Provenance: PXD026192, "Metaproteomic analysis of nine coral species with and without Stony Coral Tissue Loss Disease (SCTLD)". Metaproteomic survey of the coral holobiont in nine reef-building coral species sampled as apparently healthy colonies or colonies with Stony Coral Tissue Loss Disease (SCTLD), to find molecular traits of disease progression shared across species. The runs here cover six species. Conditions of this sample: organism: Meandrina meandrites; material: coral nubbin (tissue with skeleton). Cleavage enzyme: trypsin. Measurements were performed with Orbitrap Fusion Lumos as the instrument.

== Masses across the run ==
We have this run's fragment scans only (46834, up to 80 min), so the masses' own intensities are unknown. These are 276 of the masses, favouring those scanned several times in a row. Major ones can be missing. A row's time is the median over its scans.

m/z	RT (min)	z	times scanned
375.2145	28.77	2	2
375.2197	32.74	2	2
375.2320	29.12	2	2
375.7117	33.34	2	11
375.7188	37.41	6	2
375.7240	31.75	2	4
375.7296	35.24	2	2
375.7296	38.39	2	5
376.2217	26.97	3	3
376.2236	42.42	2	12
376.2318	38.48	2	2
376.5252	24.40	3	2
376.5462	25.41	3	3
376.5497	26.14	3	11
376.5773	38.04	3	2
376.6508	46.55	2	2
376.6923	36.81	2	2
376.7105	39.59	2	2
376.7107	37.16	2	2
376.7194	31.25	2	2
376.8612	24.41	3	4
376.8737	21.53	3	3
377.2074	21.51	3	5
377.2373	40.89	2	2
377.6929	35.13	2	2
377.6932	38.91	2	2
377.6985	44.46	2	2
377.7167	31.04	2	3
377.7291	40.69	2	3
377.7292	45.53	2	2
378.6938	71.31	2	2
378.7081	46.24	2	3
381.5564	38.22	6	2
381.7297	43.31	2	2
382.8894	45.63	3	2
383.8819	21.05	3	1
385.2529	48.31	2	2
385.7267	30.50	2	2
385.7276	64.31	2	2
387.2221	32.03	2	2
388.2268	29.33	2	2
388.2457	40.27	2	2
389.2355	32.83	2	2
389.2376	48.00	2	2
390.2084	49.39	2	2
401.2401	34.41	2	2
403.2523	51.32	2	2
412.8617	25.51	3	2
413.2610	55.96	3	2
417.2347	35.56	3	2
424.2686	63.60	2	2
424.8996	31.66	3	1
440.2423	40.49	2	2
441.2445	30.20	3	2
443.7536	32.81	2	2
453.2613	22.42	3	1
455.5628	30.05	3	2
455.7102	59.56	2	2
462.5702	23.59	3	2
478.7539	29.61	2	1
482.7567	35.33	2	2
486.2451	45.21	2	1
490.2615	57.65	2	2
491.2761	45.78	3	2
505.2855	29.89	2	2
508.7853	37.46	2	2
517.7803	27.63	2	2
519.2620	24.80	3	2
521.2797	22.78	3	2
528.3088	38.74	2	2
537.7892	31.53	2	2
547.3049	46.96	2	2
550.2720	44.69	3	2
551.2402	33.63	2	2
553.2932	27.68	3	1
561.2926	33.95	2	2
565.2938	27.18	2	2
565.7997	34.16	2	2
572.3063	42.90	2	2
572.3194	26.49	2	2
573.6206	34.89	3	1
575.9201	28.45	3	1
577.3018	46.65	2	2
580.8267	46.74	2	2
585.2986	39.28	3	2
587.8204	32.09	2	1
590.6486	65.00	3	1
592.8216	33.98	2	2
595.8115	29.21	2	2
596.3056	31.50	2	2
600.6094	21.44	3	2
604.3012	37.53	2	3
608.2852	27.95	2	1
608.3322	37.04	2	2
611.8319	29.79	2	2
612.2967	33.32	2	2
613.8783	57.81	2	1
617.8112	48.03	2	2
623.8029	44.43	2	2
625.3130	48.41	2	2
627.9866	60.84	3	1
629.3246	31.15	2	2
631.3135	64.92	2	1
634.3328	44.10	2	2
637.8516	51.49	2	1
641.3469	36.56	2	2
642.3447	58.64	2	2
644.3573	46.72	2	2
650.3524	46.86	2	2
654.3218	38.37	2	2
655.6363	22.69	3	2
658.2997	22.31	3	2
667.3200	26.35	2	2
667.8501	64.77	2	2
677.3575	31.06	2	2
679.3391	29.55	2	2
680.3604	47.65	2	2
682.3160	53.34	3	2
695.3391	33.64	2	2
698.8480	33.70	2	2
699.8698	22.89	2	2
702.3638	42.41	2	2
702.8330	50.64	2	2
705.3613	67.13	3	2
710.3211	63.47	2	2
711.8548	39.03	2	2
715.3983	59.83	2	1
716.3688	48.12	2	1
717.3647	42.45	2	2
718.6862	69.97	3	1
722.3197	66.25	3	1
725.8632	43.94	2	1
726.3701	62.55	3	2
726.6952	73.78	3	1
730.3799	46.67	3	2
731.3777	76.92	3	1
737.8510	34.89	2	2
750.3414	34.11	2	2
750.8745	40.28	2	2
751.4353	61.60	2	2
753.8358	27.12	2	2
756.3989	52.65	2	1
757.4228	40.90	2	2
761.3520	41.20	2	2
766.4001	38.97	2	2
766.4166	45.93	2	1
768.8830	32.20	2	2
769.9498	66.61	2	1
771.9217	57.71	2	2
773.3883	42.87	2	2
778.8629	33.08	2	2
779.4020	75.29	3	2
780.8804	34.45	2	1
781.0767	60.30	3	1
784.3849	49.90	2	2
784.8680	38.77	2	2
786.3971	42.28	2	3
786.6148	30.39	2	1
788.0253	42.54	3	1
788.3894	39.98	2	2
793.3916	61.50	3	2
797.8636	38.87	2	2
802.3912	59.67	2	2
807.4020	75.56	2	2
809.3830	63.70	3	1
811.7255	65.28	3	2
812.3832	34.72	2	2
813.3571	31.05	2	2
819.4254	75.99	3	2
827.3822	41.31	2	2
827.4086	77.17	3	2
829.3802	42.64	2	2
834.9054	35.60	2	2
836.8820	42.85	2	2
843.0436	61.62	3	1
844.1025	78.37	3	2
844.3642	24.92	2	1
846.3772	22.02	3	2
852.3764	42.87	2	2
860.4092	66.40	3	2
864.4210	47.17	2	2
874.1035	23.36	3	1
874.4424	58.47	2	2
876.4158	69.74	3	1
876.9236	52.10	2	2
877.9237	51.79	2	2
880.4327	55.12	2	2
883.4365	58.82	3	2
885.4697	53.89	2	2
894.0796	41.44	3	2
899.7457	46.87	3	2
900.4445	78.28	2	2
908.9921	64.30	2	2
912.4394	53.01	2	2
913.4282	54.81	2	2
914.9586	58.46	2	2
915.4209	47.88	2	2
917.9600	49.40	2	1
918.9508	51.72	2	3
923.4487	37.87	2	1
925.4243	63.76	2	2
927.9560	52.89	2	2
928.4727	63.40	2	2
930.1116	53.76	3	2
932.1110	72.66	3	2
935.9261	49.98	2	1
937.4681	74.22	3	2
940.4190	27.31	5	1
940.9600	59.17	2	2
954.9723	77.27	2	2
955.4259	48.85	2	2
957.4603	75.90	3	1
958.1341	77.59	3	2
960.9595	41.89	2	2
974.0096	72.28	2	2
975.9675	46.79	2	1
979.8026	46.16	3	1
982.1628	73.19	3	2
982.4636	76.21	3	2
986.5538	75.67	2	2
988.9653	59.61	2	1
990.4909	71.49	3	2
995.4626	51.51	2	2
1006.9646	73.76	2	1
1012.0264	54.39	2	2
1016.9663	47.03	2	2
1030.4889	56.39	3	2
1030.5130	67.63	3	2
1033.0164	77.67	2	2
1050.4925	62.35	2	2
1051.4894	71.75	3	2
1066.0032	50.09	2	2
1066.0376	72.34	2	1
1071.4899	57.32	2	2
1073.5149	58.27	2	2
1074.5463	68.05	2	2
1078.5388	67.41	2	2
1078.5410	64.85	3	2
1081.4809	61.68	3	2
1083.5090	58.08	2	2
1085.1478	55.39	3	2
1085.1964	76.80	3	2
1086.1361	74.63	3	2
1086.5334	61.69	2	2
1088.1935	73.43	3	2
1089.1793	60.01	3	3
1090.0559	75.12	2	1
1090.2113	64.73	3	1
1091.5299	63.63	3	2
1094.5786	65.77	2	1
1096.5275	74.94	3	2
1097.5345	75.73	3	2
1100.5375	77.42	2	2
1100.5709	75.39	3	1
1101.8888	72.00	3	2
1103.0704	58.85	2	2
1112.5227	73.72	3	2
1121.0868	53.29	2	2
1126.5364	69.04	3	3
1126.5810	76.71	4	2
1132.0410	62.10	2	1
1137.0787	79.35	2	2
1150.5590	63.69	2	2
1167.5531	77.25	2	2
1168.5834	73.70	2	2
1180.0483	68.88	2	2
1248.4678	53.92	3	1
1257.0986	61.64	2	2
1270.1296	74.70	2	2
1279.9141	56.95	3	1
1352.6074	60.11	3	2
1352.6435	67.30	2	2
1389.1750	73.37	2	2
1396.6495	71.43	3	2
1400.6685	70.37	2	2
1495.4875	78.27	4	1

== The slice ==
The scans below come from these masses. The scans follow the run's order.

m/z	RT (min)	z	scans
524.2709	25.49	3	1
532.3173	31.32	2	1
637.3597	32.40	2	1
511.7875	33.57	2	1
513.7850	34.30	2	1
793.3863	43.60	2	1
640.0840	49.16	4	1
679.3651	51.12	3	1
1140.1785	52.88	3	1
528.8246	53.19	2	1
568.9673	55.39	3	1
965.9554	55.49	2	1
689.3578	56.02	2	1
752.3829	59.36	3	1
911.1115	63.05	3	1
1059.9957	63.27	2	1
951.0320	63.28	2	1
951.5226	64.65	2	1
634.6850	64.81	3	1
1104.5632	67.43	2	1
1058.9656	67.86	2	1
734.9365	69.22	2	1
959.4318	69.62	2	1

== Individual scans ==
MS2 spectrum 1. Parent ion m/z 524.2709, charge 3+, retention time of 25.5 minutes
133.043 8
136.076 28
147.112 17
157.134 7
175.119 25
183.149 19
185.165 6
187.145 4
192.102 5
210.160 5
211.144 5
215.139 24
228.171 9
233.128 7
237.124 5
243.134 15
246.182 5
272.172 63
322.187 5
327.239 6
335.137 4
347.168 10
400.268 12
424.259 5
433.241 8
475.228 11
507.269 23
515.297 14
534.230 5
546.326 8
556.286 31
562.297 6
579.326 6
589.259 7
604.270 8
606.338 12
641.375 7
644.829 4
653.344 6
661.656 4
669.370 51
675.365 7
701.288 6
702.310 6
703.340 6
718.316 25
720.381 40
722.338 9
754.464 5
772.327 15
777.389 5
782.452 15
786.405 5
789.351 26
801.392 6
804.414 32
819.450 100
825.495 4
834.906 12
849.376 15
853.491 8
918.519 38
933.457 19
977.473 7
Rank 1: NGRVEIIANEQGN[+0.9840]R (fairly high, 95%)
Annotated peaks: 175.119 [y1]; 347.168 [y3]; 475.228 [y4]; 556.286 [b5]; 604.270 [y5]; 641.375 [a6]; 669.370 [b6]; 701.288 [y6-NH3]; 718.316 [y6]; 754.464 [a7]; 772.327 [y7-NH3]; 782.452 [b7]; 789.351 [y7]; 825.495 [a8]; 853.491 [b8]

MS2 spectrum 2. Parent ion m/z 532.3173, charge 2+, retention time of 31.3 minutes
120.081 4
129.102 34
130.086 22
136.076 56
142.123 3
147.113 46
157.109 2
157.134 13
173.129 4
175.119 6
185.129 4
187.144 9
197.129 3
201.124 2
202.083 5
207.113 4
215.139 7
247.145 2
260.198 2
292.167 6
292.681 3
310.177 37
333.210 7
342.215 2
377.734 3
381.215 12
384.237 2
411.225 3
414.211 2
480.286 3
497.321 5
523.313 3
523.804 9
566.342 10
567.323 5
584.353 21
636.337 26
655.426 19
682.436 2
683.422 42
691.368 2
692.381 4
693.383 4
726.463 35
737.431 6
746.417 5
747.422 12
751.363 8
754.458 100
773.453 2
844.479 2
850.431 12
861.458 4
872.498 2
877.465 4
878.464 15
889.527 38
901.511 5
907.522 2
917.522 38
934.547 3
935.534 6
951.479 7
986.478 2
Rank 1: RNLLSVAYK (high, 99%)
Annotated peaks: 129.102 [y1-H2O]; 130.086 [y1-NH3]; 136.076 [imm(Y)]; 147.113 [y1]; 173.129 [int(LS-CO)]; 201.124 [int(LS)]; 292.167 [y2-H2O]; 292.681 [b5++]; 310.177 [y2]; 333.210 [b6-H2O++]; 342.215 [b6++]; 377.734 [b7++]; 381.215 [y3]; 384.237 [b3]; 480.286 [y4]; 497.321 [b4]; 523.313 [prec-H2O++]; 523.804 [prec-NH3++]; 566.342 [b5-H2O]; 584.353 [b5]; 655.426 [a6]; 683.422 [b6]; 726.463 [a7]; 737.431 [b7-NH3]; 754.458 [b7]; 889.527 [a8]; 907.522 [y8]; 917.522 [b8]

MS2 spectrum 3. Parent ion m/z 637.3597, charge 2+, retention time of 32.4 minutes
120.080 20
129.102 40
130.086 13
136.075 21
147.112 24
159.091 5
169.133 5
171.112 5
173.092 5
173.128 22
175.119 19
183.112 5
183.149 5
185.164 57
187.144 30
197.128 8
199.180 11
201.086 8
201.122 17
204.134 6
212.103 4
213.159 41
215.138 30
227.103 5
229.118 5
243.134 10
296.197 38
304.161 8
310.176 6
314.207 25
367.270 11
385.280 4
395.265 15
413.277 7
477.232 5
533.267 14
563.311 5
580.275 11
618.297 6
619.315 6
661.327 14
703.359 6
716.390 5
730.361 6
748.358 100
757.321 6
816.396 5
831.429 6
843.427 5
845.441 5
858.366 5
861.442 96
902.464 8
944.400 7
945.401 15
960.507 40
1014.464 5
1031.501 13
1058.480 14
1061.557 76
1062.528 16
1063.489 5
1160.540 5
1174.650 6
Rank 1: VLTVISQTQRE (high, 99%)
Annotated peaks: 173.128 [int(TV-CO)]; 183.112 [int(TV-H2O)]; 185.164 [a2]; 187.144 [int(LT-CO)]; 197.128 [int(LT-H2O)]; 201.122 [int(TV)]; 213.159 [b2]; 215.138 [int(LT)]; 296.197 [b3-H2O]; 304.161 [y2]; 314.207 [b3]; 385.280 [a4]; 395.265 [b4-H2O]; 413.277 [b4]; 533.267 [y4]; 661.327 [y5]; 748.358 [y6]; 843.427 [y7-H2O]; 861.442 [y7]; 960.507 [y8]; 1061.557 [y9]; 1174.650 [y10]

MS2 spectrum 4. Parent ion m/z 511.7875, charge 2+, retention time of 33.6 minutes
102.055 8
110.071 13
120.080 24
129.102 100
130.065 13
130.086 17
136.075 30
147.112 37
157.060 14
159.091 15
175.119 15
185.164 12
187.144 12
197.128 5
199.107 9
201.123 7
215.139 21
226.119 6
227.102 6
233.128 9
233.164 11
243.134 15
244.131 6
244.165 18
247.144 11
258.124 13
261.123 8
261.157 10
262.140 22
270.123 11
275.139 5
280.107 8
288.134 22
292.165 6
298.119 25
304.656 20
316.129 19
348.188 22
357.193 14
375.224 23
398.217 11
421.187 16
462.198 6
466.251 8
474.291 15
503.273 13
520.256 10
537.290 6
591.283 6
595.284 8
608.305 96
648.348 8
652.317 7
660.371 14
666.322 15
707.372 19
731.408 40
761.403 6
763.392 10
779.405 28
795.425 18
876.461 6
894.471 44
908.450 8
Rank 1: KYAWVLDK (high, 99%)
Annotated peaks: 129.102 [y1-H2O]; 130.086 [y1-NH3]; 136.075 [imm(Y)]; 147.112 [y1]; 159.091 [imm(W)]; 244.131 [y2-H2O]; 262.140 [y2]; 275.139 [b2-NH3]; 292.165 [b2]; 357.193 [int(AWV)]; 375.224 [y3]; 421.187 [int(YAW)]; 474.291 [y4]; 503.273 [prec-NH3++]; 520.256 [int(YAWV)]; 648.348 [b5]; 660.371 [y5]; 731.408 [y6]; 876.461 [b7]; 894.471 [y7]

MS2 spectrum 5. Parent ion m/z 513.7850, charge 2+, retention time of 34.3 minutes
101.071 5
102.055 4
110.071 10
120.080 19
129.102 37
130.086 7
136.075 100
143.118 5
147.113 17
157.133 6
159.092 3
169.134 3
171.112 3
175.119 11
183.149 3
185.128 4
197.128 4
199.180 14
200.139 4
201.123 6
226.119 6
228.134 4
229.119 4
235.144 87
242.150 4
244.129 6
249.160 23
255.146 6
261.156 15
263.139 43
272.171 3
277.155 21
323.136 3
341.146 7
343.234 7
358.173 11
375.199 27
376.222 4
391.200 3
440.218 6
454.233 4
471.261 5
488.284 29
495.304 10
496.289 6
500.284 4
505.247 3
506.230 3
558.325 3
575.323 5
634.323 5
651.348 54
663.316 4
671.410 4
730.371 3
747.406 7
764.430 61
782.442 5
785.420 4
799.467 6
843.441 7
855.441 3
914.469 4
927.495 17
Rank 1: VYIYLNNK (high, 99%)
Annotated peaks: 129.102 [y1-H2O]; 130.086 [y1-NH3]; 136.075 [imm(Y)]; 147.113 [y1]; 200.139 [int(LN-CO)]; 228.134 [int(LN)]; 235.144 [a2]; 244.129 [y2-NH3]; 249.160 [int(YI-CO)]; 261.156 [y2]; 263.139 [b2]; 277.155 [int(YI)]; 358.173 [y3-NH3]; 375.199 [y3]; 376.222 [b3]; 391.200 [int(YLN)]; 440.218 [int(YIY)]; 471.261 [y4-NH3]; 488.284 [y4]; 634.323 [y5-NH3]; 651.348 [y5]; 747.406 [y6-NH3]; 764.430 [y6]; 927.495 [y7]

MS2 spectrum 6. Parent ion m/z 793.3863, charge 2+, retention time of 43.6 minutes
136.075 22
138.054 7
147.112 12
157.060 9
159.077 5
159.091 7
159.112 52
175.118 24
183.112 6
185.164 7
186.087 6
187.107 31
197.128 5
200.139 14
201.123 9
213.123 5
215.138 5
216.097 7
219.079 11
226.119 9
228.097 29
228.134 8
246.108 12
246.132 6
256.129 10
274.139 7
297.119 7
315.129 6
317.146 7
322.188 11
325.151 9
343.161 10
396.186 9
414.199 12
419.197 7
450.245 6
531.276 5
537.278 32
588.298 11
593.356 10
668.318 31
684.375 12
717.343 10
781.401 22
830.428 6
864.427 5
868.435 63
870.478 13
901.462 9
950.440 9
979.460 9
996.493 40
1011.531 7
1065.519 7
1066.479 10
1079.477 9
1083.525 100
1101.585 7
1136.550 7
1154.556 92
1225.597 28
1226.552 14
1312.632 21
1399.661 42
Rank 1: SVSSAASQSLMSQFR (high, 99%)
Annotated peaks: 159.077 [int(SA)]; 159.112 [a2]; 175.118 [y1]; 183.112 [int(SL-H2O)]; 187.107 [b2]; 201.123 [int(SL)]; 216.097 [int(SQ)]; 219.079 [int(MS)]; 228.097 [int(SSA-H2O)]; 246.108 [int(SSA)]; 256.129 [b3-H2O]; 274.139 [b3]; 317.146 [int(SSAA)]; 322.188 [y2]; 343.161 [b4-H2O]; 414.199 [b5-H2O]; 419.197 [int(SLMS)]; 450.245 [y3]; 537.278 [y4]; 668.318 [y5]; 781.401 [y6]; 868.435 [y7]; 979.460 [y8-NH3]; 996.493 [y8]; 1065.519 [y9-H2O]; 1083.525 [y9]; 1136.550 [y10-H2O]; 1154.556 [y10]; 1225.597 [y11]; 1312.632 [y12]; 1399.661 [y13]

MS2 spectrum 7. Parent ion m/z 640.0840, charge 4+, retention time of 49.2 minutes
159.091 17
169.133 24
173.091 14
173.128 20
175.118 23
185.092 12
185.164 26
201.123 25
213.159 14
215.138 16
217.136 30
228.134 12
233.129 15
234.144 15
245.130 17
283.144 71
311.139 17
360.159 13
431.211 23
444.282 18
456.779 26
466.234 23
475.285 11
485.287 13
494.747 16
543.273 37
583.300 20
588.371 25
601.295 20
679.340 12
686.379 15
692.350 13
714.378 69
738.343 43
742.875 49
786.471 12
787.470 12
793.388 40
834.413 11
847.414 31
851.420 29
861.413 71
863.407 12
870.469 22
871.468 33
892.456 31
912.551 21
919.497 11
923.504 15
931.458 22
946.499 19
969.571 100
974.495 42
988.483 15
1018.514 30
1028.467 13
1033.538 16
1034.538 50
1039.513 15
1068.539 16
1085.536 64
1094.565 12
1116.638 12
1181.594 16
Rank 1: IMRESLMLVTALNPHIGYDNAAK (medium, 75%)
Annotated peaks: 201.123 [b3++]; 217.136 [a2]; 245.130 [b2]; 494.747 [y9++]; 543.273 [y10++]; 692.350 [y13++]; 738.343 [y7]; 742.875 [y14++]; 851.420 [y8]; 988.483 [y9]; 1085.536 [y10]

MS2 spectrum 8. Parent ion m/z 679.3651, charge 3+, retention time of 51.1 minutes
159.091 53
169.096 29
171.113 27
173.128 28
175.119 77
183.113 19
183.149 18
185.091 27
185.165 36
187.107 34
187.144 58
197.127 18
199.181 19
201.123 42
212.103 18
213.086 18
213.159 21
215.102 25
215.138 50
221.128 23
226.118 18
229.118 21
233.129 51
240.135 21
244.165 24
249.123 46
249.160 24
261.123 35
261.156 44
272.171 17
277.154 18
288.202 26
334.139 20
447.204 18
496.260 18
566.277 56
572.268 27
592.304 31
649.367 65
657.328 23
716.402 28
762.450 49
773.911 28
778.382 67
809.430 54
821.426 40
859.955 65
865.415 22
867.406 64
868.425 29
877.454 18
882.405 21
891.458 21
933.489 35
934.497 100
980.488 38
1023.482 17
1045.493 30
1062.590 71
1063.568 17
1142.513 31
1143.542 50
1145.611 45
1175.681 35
Rank 1: GLFTADQQLKGDLPIYTR (high, 99%)
Annotated peaks: 171.113 [b2]; 175.119 [y1]; 649.367 [y5]; 716.402 [y12++]; 762.450 [y6]; 773.911 [y13++]; 809.430 [y14++]; 859.955 [y15++]; 933.489 [y16++]; 934.497 [y8]; 1062.590 [y9]; 1175.681 [y10]

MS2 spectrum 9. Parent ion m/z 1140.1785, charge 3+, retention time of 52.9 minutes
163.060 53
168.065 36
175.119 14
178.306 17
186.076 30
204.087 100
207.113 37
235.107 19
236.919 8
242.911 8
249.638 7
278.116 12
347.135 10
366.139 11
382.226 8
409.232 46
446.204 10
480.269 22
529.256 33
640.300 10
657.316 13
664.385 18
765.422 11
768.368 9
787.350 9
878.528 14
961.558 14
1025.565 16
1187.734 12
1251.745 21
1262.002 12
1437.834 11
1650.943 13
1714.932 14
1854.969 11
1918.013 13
Rank 1: N[+1702.5813]YSVILM[+15.9949]LTALAPHR with an M+1 precursor (fairly high, 90%)
Annotated peaks: 168.065 [HexNAc-2H2O]; 175.119 [y1]; 186.076 [HexNAc-H2O]; 204.087 [HexNAc]; 278.116 [b2]; 347.135 [b3-H2O]; 366.139 [HexHexNAc]; 409.232 [y3]; 446.204 [b4-H2O]; 480.269 [y4]; 664.385 [y6]; 765.422 [y7]; 878.528 [y8]; 961.558 [y9-CH4SO]; 1025.565 [y9]; 1187.734 [y11-CH4SO]; 1251.745 [y11]; 1437.834 [y13]; 1714.932 [Y0]; 1918.013 [Y1]

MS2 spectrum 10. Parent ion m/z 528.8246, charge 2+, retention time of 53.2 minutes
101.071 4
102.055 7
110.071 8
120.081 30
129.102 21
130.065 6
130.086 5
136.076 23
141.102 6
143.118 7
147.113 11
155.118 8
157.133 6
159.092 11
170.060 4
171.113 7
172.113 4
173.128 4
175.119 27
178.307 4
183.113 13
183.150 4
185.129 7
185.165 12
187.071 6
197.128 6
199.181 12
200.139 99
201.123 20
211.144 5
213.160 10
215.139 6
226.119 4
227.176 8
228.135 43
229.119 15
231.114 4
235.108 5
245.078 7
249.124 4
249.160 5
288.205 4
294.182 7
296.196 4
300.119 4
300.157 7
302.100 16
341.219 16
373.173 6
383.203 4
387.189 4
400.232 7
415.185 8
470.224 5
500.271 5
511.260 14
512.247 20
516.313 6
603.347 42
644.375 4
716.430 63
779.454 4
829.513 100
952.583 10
Rank 1: NIIISLIDR (fairly high, 85%)
Annotated peaks: 173.128 [int(IS-CO)]; 175.119 [y1]; 183.113 [int(IS-H2O)]; 199.181 [int(II-CO)]; 200.139 [a2]; 201.123 [int(IS)]; 227.176 [int(II)]; 228.135 [b2]; 229.119 [int(ID)]; 341.219 [b3]; 516.313 [y4]; 603.347 [y5]; 716.430 [y6]; 829.513 [y7]

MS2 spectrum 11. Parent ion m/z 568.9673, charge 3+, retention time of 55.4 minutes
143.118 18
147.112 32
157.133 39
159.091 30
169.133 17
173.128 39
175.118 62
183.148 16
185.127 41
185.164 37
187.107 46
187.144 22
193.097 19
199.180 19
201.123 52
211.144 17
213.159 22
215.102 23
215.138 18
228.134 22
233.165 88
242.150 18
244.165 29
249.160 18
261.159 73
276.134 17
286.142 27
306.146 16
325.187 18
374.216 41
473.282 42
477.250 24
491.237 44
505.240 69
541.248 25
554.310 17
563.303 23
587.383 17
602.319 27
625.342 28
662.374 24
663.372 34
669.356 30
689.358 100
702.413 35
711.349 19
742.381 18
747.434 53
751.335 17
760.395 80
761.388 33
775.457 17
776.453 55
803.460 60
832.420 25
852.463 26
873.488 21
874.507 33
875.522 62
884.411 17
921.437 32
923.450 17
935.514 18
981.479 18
Rank 1: ALVAGFFM[+15.9949]QVAHLER (fairly high, 90%)
Annotated peaks: 157.133 [a2]; 175.118 [y1]; 185.127 [b2]; 625.342 [y5]; 711.349 [y12++]; 852.463 [y7]; 981.479 [b9]

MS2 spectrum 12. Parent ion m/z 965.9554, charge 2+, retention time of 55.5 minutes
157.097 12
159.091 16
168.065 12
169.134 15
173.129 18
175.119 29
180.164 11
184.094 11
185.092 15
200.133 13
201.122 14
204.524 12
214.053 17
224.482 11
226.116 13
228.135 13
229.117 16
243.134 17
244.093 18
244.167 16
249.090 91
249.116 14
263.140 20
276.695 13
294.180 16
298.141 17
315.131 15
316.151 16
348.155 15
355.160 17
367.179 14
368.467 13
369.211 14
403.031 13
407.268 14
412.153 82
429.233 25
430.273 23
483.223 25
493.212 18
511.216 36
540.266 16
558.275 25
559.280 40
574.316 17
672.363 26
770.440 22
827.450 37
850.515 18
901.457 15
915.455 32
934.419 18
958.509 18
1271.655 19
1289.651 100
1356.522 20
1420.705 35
Rank 1: TM[+15.9949]YVMPFSMGPVGSPVSK (high, 99%)
Annotated peaks: 185.092 [b2-CH4SO]; 249.090 [b2]; 348.155 [b3-CH4SO]; 412.153 [b3]; 430.273 [y4]; 483.223 [a4]; 493.212 [b4-H2O]; 511.216 [b4]; 574.316 [y6]; 770.440 [y8]; 827.450 [y9]; 958.509 [y10]; 1271.655 [y13-H2O]; 1289.651 [y13]; 1420.705 [y14]

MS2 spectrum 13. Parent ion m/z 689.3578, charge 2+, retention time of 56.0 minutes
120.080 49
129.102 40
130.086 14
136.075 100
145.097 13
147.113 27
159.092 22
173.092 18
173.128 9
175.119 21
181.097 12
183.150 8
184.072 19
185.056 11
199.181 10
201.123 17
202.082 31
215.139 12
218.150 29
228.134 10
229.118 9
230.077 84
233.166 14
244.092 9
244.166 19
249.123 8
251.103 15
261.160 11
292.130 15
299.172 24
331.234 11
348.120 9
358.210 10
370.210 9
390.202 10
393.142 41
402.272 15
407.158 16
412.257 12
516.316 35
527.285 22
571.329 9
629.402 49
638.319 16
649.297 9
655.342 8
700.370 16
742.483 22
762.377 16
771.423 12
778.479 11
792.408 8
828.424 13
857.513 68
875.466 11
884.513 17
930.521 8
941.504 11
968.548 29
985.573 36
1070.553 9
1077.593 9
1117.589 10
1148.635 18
Rank 1: NDYQDIINAIAK (high, 99%)
Annotated peaks: 129.102 [y1-H2O]; 130.086 [y1-NH3]; 136.075 [imm(Y)]; 147.113 [y1]; 201.123 [y2-NH3]; 202.082 [a2]; 218.150 [y2]; 228.134 [int(IN)]; 229.118 [int(DI)]; 230.077 [b2]; 244.092 [int(QD)]; 292.130 [int(YQ)]; 299.172 [int(INA)]; 331.234 [y3]; 370.210 [int(NAIA)]; 393.142 [b3]; 402.272 [y4]; 407.158 [int(DYQ)]; 412.257 [int(IINA)]; 516.316 [y5]; 629.402 [y6]; 742.483 [y7]; 857.513 [y8]; 968.548 [y9-NH3]; 985.573 [y9]; 1148.635 [y10]

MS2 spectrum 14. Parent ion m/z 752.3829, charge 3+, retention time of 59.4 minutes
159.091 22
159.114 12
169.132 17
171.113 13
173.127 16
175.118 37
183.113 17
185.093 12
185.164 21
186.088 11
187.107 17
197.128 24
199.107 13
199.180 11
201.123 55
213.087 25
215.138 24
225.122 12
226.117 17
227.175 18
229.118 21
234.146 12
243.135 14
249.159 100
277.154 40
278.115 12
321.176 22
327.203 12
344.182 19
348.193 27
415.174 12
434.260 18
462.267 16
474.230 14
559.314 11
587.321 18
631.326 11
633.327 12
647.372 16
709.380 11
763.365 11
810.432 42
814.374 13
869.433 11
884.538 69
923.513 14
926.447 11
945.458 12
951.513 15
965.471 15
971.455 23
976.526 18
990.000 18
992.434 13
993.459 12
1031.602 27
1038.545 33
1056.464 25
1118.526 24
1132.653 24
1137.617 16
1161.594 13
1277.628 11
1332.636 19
Rank 1: YLAVASHDNFVDIYNVLSSK (high, 99%)
Annotated peaks: 234.146 [y2]; 249.159 [a2]; 277.154 [b2]; 321.176 [y3]; 327.203 [int(NVL)]; 348.193 [b3]; 434.260 [y4]; 462.267 [y8++]; 587.321 [b6-H2O]; 647.372 [y6]; 810.432 [y7]; 869.433 [y15++]; 923.513 [y8]; 945.458 [y17-H2O++]; 971.455 [b9]; 990.000 [y18++]; 1038.545 [y9]; 1118.526 [b10]; 1137.617 [y10]; 1332.636 [b12]

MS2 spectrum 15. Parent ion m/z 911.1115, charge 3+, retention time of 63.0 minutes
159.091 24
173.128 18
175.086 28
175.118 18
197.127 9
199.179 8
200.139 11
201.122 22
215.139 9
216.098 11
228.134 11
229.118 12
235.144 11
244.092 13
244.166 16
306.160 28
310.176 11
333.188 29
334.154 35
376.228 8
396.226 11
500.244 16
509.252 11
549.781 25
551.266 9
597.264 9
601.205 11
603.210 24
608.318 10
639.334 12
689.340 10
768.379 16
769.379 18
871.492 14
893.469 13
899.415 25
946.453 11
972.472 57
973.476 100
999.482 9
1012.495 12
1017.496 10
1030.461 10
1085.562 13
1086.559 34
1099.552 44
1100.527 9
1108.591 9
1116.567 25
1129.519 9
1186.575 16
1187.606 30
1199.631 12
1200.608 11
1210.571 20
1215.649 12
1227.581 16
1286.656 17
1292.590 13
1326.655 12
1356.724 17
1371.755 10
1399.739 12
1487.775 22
Rank 1: unassigned

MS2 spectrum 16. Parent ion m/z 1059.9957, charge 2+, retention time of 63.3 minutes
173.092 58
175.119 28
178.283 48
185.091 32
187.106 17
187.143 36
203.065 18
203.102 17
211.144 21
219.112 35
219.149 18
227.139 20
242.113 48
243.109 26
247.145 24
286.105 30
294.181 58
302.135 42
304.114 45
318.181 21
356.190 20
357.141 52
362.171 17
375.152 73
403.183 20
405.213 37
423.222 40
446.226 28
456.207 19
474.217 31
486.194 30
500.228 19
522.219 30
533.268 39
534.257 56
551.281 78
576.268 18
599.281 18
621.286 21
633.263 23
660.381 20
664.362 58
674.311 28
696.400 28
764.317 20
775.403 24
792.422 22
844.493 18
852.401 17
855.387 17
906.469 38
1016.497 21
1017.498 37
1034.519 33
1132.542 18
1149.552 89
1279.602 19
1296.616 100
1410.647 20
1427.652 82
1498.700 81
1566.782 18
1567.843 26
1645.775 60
Rank 1: ATSN[+0.9840]VFAMFDQNQIQEFK (high, 99%)
Annotated peaks: 173.092 [b2]; 203.065 [int(SN[+0.9840])]; 219.112 [int(FA)]; 219.149 [int(VF-CO)]; 242.113 [b3-H2O]; 243.109 [int(QN)]; 247.145 [int(VF)]; 286.105 [int(TSN[+0.9840]-H2O)]; 294.181 [y2]; 302.135 [int(SN[+0.9840]V)]; 304.114 [int(TSN[+0.9840])]; 318.181 [int(VFA)]; 356.190 [int(NQI)]; 357.141 [b4-H2O]; 362.171 [int(N[+0.9840]VF)]; 375.152 [b4]; 403.183 [int(TSN[+0.9840]V)]; 405.213 [y3-H2O]; 423.222 [y3]; 446.226 [a5]; 456.207 [b5-H2O]; 474.217 [b5]; 486.194 [int(DQNQ)]; 533.268 [y4-H2O]; 534.257 [y4-NH3]; 551.281 [y4]; 621.286 [b6]; 664.362 [y5]; 674.311 [b7-H2O]; 775.403 [y6-NH3]; 792.422 [y6]; 906.469 [y7]; 1016.497 [y8-H2O]; 1017.498 [y8-NH3]; 1034.519 [y8]; 1132.542 [y9-NH3]; 1149.552 [y9]; 1279.602 [y10-NH3]; 1296.616 [y10]; 1410.647 [y11-NH3]; 1427.652 [y11]; 1498.700 [y12]; 1645.775 [y13]

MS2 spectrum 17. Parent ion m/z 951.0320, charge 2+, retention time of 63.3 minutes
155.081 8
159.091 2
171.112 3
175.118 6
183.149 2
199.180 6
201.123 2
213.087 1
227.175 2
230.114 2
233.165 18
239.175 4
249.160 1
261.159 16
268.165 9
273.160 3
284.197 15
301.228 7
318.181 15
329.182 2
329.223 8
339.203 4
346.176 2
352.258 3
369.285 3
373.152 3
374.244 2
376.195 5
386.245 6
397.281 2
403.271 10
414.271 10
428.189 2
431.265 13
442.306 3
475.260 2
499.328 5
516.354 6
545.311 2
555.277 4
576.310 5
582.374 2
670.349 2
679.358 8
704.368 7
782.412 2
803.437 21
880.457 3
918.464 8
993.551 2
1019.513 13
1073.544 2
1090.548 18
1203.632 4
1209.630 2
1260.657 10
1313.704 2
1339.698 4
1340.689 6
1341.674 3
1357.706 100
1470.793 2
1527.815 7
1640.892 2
Rank 1: LFLGLPGLATDVQTVSNR (high, 99%)
Annotated peaks: 155.081 [int(PG)]; 171.112 [int(LG)]; 175.118 [y1]; 201.123 [int(TV)]; 230.114 [int(QT)]; 233.165 [a2]; 261.159 [b2]; 268.165 [int(GLP)]; 284.197 [int(LGL)]; 318.181 [int(FLG)]; 329.182 [int(VQT)]; 339.203 [int(PGLA)]; 374.244 [b3]; 376.195 [y3]; 403.271 [a4]; 431.265 [b4]; 475.260 [y4]; 555.277 [int(PGLATD)]; 576.310 [y5]; 670.349 [y13-H2O++]; 679.358 [y13++]; 704.368 [y6]; 803.437 [y7]; 918.464 [y8]; 1019.513 [y9]; 1090.548 [y10]; 1203.632 [y11]; 1260.657 [y12]; 1339.698 [y13-H2O]; 1340.689 [y13-NH3]; 1357.706 [y13]; 1470.793 [y14]; 1527.815 [y15]; 1640.892 [y16]

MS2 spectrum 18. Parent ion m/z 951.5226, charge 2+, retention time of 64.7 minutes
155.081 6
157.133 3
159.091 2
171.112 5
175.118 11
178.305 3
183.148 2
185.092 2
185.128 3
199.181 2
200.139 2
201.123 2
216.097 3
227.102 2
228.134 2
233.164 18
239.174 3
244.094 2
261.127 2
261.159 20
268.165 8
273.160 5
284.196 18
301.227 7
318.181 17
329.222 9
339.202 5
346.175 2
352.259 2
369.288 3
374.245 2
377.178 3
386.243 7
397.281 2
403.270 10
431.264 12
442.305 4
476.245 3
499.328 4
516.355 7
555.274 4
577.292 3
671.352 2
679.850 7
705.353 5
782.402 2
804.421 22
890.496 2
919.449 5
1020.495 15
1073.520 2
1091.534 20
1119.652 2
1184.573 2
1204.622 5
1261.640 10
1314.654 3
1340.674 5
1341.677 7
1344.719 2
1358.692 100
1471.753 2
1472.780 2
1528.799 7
Against scan 17, this peptide measures about 0.98 Da heavier. Recurring here: scan 17's b2, b3, b4 and y1. Moved by the same mass: scan 17's y3 to 377.178, y4 to 476.245, y5 to 577.292, y6 to 705.353, y7 to 804.421.
Rank 1: LFLGLPGLATDVQTVSN[+0.9840]R (high, 98%)
Annotated peaks: 155.081 [int(PG)]; 157.133 [int(LA-CO)]; 171.112 [int(LG)]; 175.118 [y1]; 185.128 [int(LA)]; 200.139 [int(VQ-CO)]; 201.123 [int(TV)]; 228.134 [int(VQ)]; 233.164 [a2]; 261.159 [b2]; 268.165 [int(GLP)]; 284.196 [int(LGL)]; 318.181 [int(FLG)]; 339.202 [int(PGLA)]; 374.245 [b3]; 377.178 [y3]; 403.270 [a4]; 431.264 [b4]; 476.245 [y4]; 555.274 [int(PGLATD)]; 577.292 [y5]; 679.850 [y13++]; 705.353 [y6]; 804.421 [y7]; 919.449 [y8]; 1020.495 [y9]; 1073.520 [y10-H2O]; 1091.534 [y10]; 1204.622 [y11]; 1261.640 [y12]; 1340.674 [y13-H2O]; 1341.677 [y13-NH3]; 1358.692 [y13]; 1528.799 [y15]

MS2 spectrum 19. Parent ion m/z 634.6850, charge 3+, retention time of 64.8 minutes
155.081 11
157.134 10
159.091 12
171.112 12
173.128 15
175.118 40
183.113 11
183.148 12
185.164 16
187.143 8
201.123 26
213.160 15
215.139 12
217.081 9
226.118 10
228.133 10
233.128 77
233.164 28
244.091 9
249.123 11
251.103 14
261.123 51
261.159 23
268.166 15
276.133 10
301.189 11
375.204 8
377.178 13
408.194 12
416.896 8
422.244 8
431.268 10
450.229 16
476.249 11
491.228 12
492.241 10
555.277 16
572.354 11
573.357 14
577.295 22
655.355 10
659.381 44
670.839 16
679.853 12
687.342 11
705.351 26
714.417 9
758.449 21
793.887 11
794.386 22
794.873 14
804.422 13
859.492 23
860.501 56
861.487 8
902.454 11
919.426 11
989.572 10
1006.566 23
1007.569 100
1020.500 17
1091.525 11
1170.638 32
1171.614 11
Same neutral mass as scan 18, in a different charge state and at about the same time. Recurring here: that scan's y3, y4, y5, y6, y7, y9, y10 and y13++.
Rank 1: LFLGLPGLATDVQTVSN[+0.9840]R (high, 98%)
Annotated peaks: 175.118 [y1]; 233.164 [a2]; 261.159 [b2]; 268.166 [int(GLP)]; 377.178 [y3]; 431.268 [b4]; 476.249 [y4]; 555.277 [int(PGLATD)]; 577.295 [y5]; 670.839 [y13-H2O++]; 679.853 [y13++]; 687.342 [y6-H2O]; 705.351 [y6]; 804.422 [y7]; 1020.500 [y9]; 1091.525 [y10]

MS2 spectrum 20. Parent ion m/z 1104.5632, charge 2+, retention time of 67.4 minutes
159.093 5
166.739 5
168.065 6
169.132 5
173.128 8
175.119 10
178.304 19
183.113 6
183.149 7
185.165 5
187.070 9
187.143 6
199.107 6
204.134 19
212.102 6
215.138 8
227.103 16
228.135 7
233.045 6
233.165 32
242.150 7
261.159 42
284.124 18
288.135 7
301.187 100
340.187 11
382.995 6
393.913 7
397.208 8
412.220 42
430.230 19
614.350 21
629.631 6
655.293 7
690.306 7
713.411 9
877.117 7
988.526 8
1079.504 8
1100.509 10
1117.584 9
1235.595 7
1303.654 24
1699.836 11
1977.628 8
Rank 1: LFFTGPEIGEEFQVAIEPGK (fairly high, 90%)
Annotated peaks: 187.070 [int(GE)]; 199.107 [int(PE-CO)]; 204.134 [y2]; 227.103 [int(PE)]; 228.135 [int(QV)]; 233.165 [a2]; 261.159 [b2]; 284.124 [int(GPE)]; 301.187 [y3]; 340.187 [int(PEI)]; 397.208 [int(GPEI)]; 412.220 [y4-H2O]; 430.230 [y4]; 614.350 [y6]; 655.293 [int(PEIGEE)]; 713.411 [y7]; 1117.584 [y10]; 1303.654 [y12]; 1699.836 [y16]

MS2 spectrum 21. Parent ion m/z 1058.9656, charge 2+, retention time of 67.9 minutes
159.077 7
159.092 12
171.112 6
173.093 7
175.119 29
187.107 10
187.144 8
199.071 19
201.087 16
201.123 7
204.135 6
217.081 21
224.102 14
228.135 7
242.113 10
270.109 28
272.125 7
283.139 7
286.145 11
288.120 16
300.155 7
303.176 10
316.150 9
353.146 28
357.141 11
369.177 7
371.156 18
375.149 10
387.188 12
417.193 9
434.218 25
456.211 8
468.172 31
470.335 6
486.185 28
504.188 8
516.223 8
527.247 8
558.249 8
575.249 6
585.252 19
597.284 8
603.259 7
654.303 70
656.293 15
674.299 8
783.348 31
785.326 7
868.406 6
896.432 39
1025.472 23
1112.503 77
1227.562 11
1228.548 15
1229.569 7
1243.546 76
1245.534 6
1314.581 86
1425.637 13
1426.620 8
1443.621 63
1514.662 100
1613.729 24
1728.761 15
Rank 1: ESATDVAEAM[+15.9949]AEIEGYMQR (high, 99%)
Annotated peaks: 159.077 [int(SA)]; 171.112 [int(VA)]; 173.093 [int(AT)]; 175.119 [y1]; 199.071 [b2-H2O]; 201.087 [int(AE)]; 217.081 [b2]; 270.109 [b3-H2O]; 272.125 [int(AEA)]; 288.120 [b3]; 300.155 [int(VAE)]; 303.176 [y2]; 316.150 [int(TDV)]; 371.156 [b4-H2O]; 375.149 [int(SATD)]; 387.188 [int(ATDV)]; 417.193 [y3-NH3]; 434.218 [y3]; 486.185 [b5-H2O]; 504.188 [b5]; 585.252 [b6-H2O]; 597.284 [y4]; 603.259 [b6]; 654.303 [y5]; 656.293 [b7-H2O]; 674.299 [b7]; 783.348 [y6]; 785.326 [b8-H2O]; 896.432 [y7]; 1025.472 [y8]; 1243.546 [y10]; 1314.581 [y11]; 1443.621 [y12]; 1514.662 [y13]; 1613.729 [y14]; 1728.761 [y15]

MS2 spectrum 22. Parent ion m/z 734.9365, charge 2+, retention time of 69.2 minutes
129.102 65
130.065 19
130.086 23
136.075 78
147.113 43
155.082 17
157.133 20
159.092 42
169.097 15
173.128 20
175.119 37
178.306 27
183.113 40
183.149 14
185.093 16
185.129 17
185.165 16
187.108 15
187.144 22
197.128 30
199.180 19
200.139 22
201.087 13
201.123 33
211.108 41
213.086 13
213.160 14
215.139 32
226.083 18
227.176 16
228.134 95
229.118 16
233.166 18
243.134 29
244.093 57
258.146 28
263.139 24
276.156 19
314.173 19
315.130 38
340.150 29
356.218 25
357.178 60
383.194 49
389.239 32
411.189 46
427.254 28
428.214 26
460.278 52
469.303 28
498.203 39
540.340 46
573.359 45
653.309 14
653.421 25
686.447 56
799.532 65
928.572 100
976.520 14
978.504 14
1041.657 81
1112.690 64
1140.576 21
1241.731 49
Rank 1: LNEALEILLALEK (high, 99%)
Annotated peaks: 129.102 [y1-H2O]; 130.086 [y1-NH3]; 147.113 [y1]; 157.133 [int(AL-CO)]; 185.129 [int(AL)]; 199.180 [int(IL-CO)]; 200.139 [a2]; 201.087 [int(EA)]; 211.108 [b2-NH3]; 215.139 [int(LE-CO)]; 226.083 [int(NE-H2O)]; 227.176 [int(IL)]; 228.134 [b2]; 243.134 [int(LE)]; 244.093 [int(NE)]; 258.146 [y2-H2O]; 276.156 [y2]; 314.173 [int(EAL)]; 315.130 [int(NEA)]; 340.150 [b3-NH3]; 356.218 [int(LEI)]; 357.178 [b3]; 389.239 [y3]; 411.189 [b4-NH3]; 427.254 [int(ALEI)]; 428.214 [b4]; 460.278 [y4]; 469.303 [int(LEIL)]; 573.359 [y5]; 653.309 [b6-NH3]; 686.447 [y6]; 799.532 [y7]; 928.572 [y8]; 1041.657 [y9]; 1112.690 [y10]; 1241.731 [y11]

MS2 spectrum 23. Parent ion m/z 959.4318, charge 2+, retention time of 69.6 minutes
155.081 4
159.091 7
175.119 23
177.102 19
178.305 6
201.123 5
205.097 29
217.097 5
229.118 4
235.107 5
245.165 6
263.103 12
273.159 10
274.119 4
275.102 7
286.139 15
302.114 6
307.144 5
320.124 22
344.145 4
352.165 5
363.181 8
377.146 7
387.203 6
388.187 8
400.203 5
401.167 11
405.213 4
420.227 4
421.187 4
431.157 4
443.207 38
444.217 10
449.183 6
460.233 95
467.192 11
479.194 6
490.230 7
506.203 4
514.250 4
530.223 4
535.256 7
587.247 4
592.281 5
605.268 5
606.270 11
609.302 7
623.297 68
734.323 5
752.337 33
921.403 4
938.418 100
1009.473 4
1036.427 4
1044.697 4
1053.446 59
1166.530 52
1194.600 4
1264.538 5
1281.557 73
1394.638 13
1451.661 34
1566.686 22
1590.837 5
Rank 1: FGFDGLDLDWEYPGMR (high, 99%)
Annotated peaks: 155.081 [int(PG)]; 159.091 [imm(W)]; 175.119 [y1]; 177.102 [a2]; 201.123 [int(LD-CO)]; 205.097 [b2]; 229.118 [int(LD)]; 235.107 [int(FD-CO)]; 263.103 [int(FD)]; 274.119 [int(DW-CO)]; 286.139 [int(DGL)]; 302.114 [int(DW)]; 320.124 [int(GFD)]; 344.145 [int(DLD)]; 352.165 [b3]; 363.181 [y3]; 377.146 [int(GFDG)]; 401.167 [int(DGLD)]; 431.157 [int(DWE)]; 443.207 [y4-NH3]; 449.183 [b4-H2O]; 460.233 [y4]; 467.192 [b4]; 479.194 [int(WEY)]; 506.203 [b5-H2O]; 530.223 [int(DLDW)]; 606.270 [y5-NH3]; 623.297 [y5]; 938.418 [y7]; 1036.427 [y8-NH3]; 1053.446 [y8]; 1264.538 [y10-NH3]; 1281.557 [y10]; 1394.638 [y11]; 1451.661 [y12]; 1566.686 [y13]

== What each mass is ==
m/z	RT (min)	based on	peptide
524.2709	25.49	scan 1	NGRVEIIANEQGN[+0.9840]R
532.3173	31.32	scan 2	RNLLSVAYK
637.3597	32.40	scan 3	VLTVISQTQRE
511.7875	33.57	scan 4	KYAWVLDK
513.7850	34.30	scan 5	VYIYLNNK
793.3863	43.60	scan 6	SVSSAASQSLMSQFR
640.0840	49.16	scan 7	IMRESLMLVTALNPHIGYDNAAK (uncertain)
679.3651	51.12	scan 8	GLFTADQQLKGDLPIYTR
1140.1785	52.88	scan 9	N[+1702.5813]YSVILM[+15.9949]LTALAPHR with an M+1 precursor
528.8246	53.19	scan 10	NIIISLIDR
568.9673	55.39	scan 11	ALVAGFFM[+15.9949]QVAHLER
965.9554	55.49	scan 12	TM[+15.9949]YVMPFSMGPVGSPVSK
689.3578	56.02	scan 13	NDYQDIINAIAK
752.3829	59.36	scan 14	YLAVASHDNFVDIYNVLSSK
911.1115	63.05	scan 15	unknown
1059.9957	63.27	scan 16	ATSN[+0.9840]VFAMFDQNQIQEFK
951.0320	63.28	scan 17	LFLGLPGLATDVQTVSNR
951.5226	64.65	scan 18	LFLGLPGLATDVQTVSN[+0.9840]R
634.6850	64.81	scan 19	LFLGLPGLATDVQTVSN[+0.9840]R
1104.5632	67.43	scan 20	LFFTGPEIGEEFQVAIEPGK
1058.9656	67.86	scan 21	ESATDVAEAM[+15.9949]AEIEGYMQR
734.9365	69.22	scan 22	LNEALEILLALEK
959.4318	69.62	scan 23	FGFDGLDLDWEYPGMR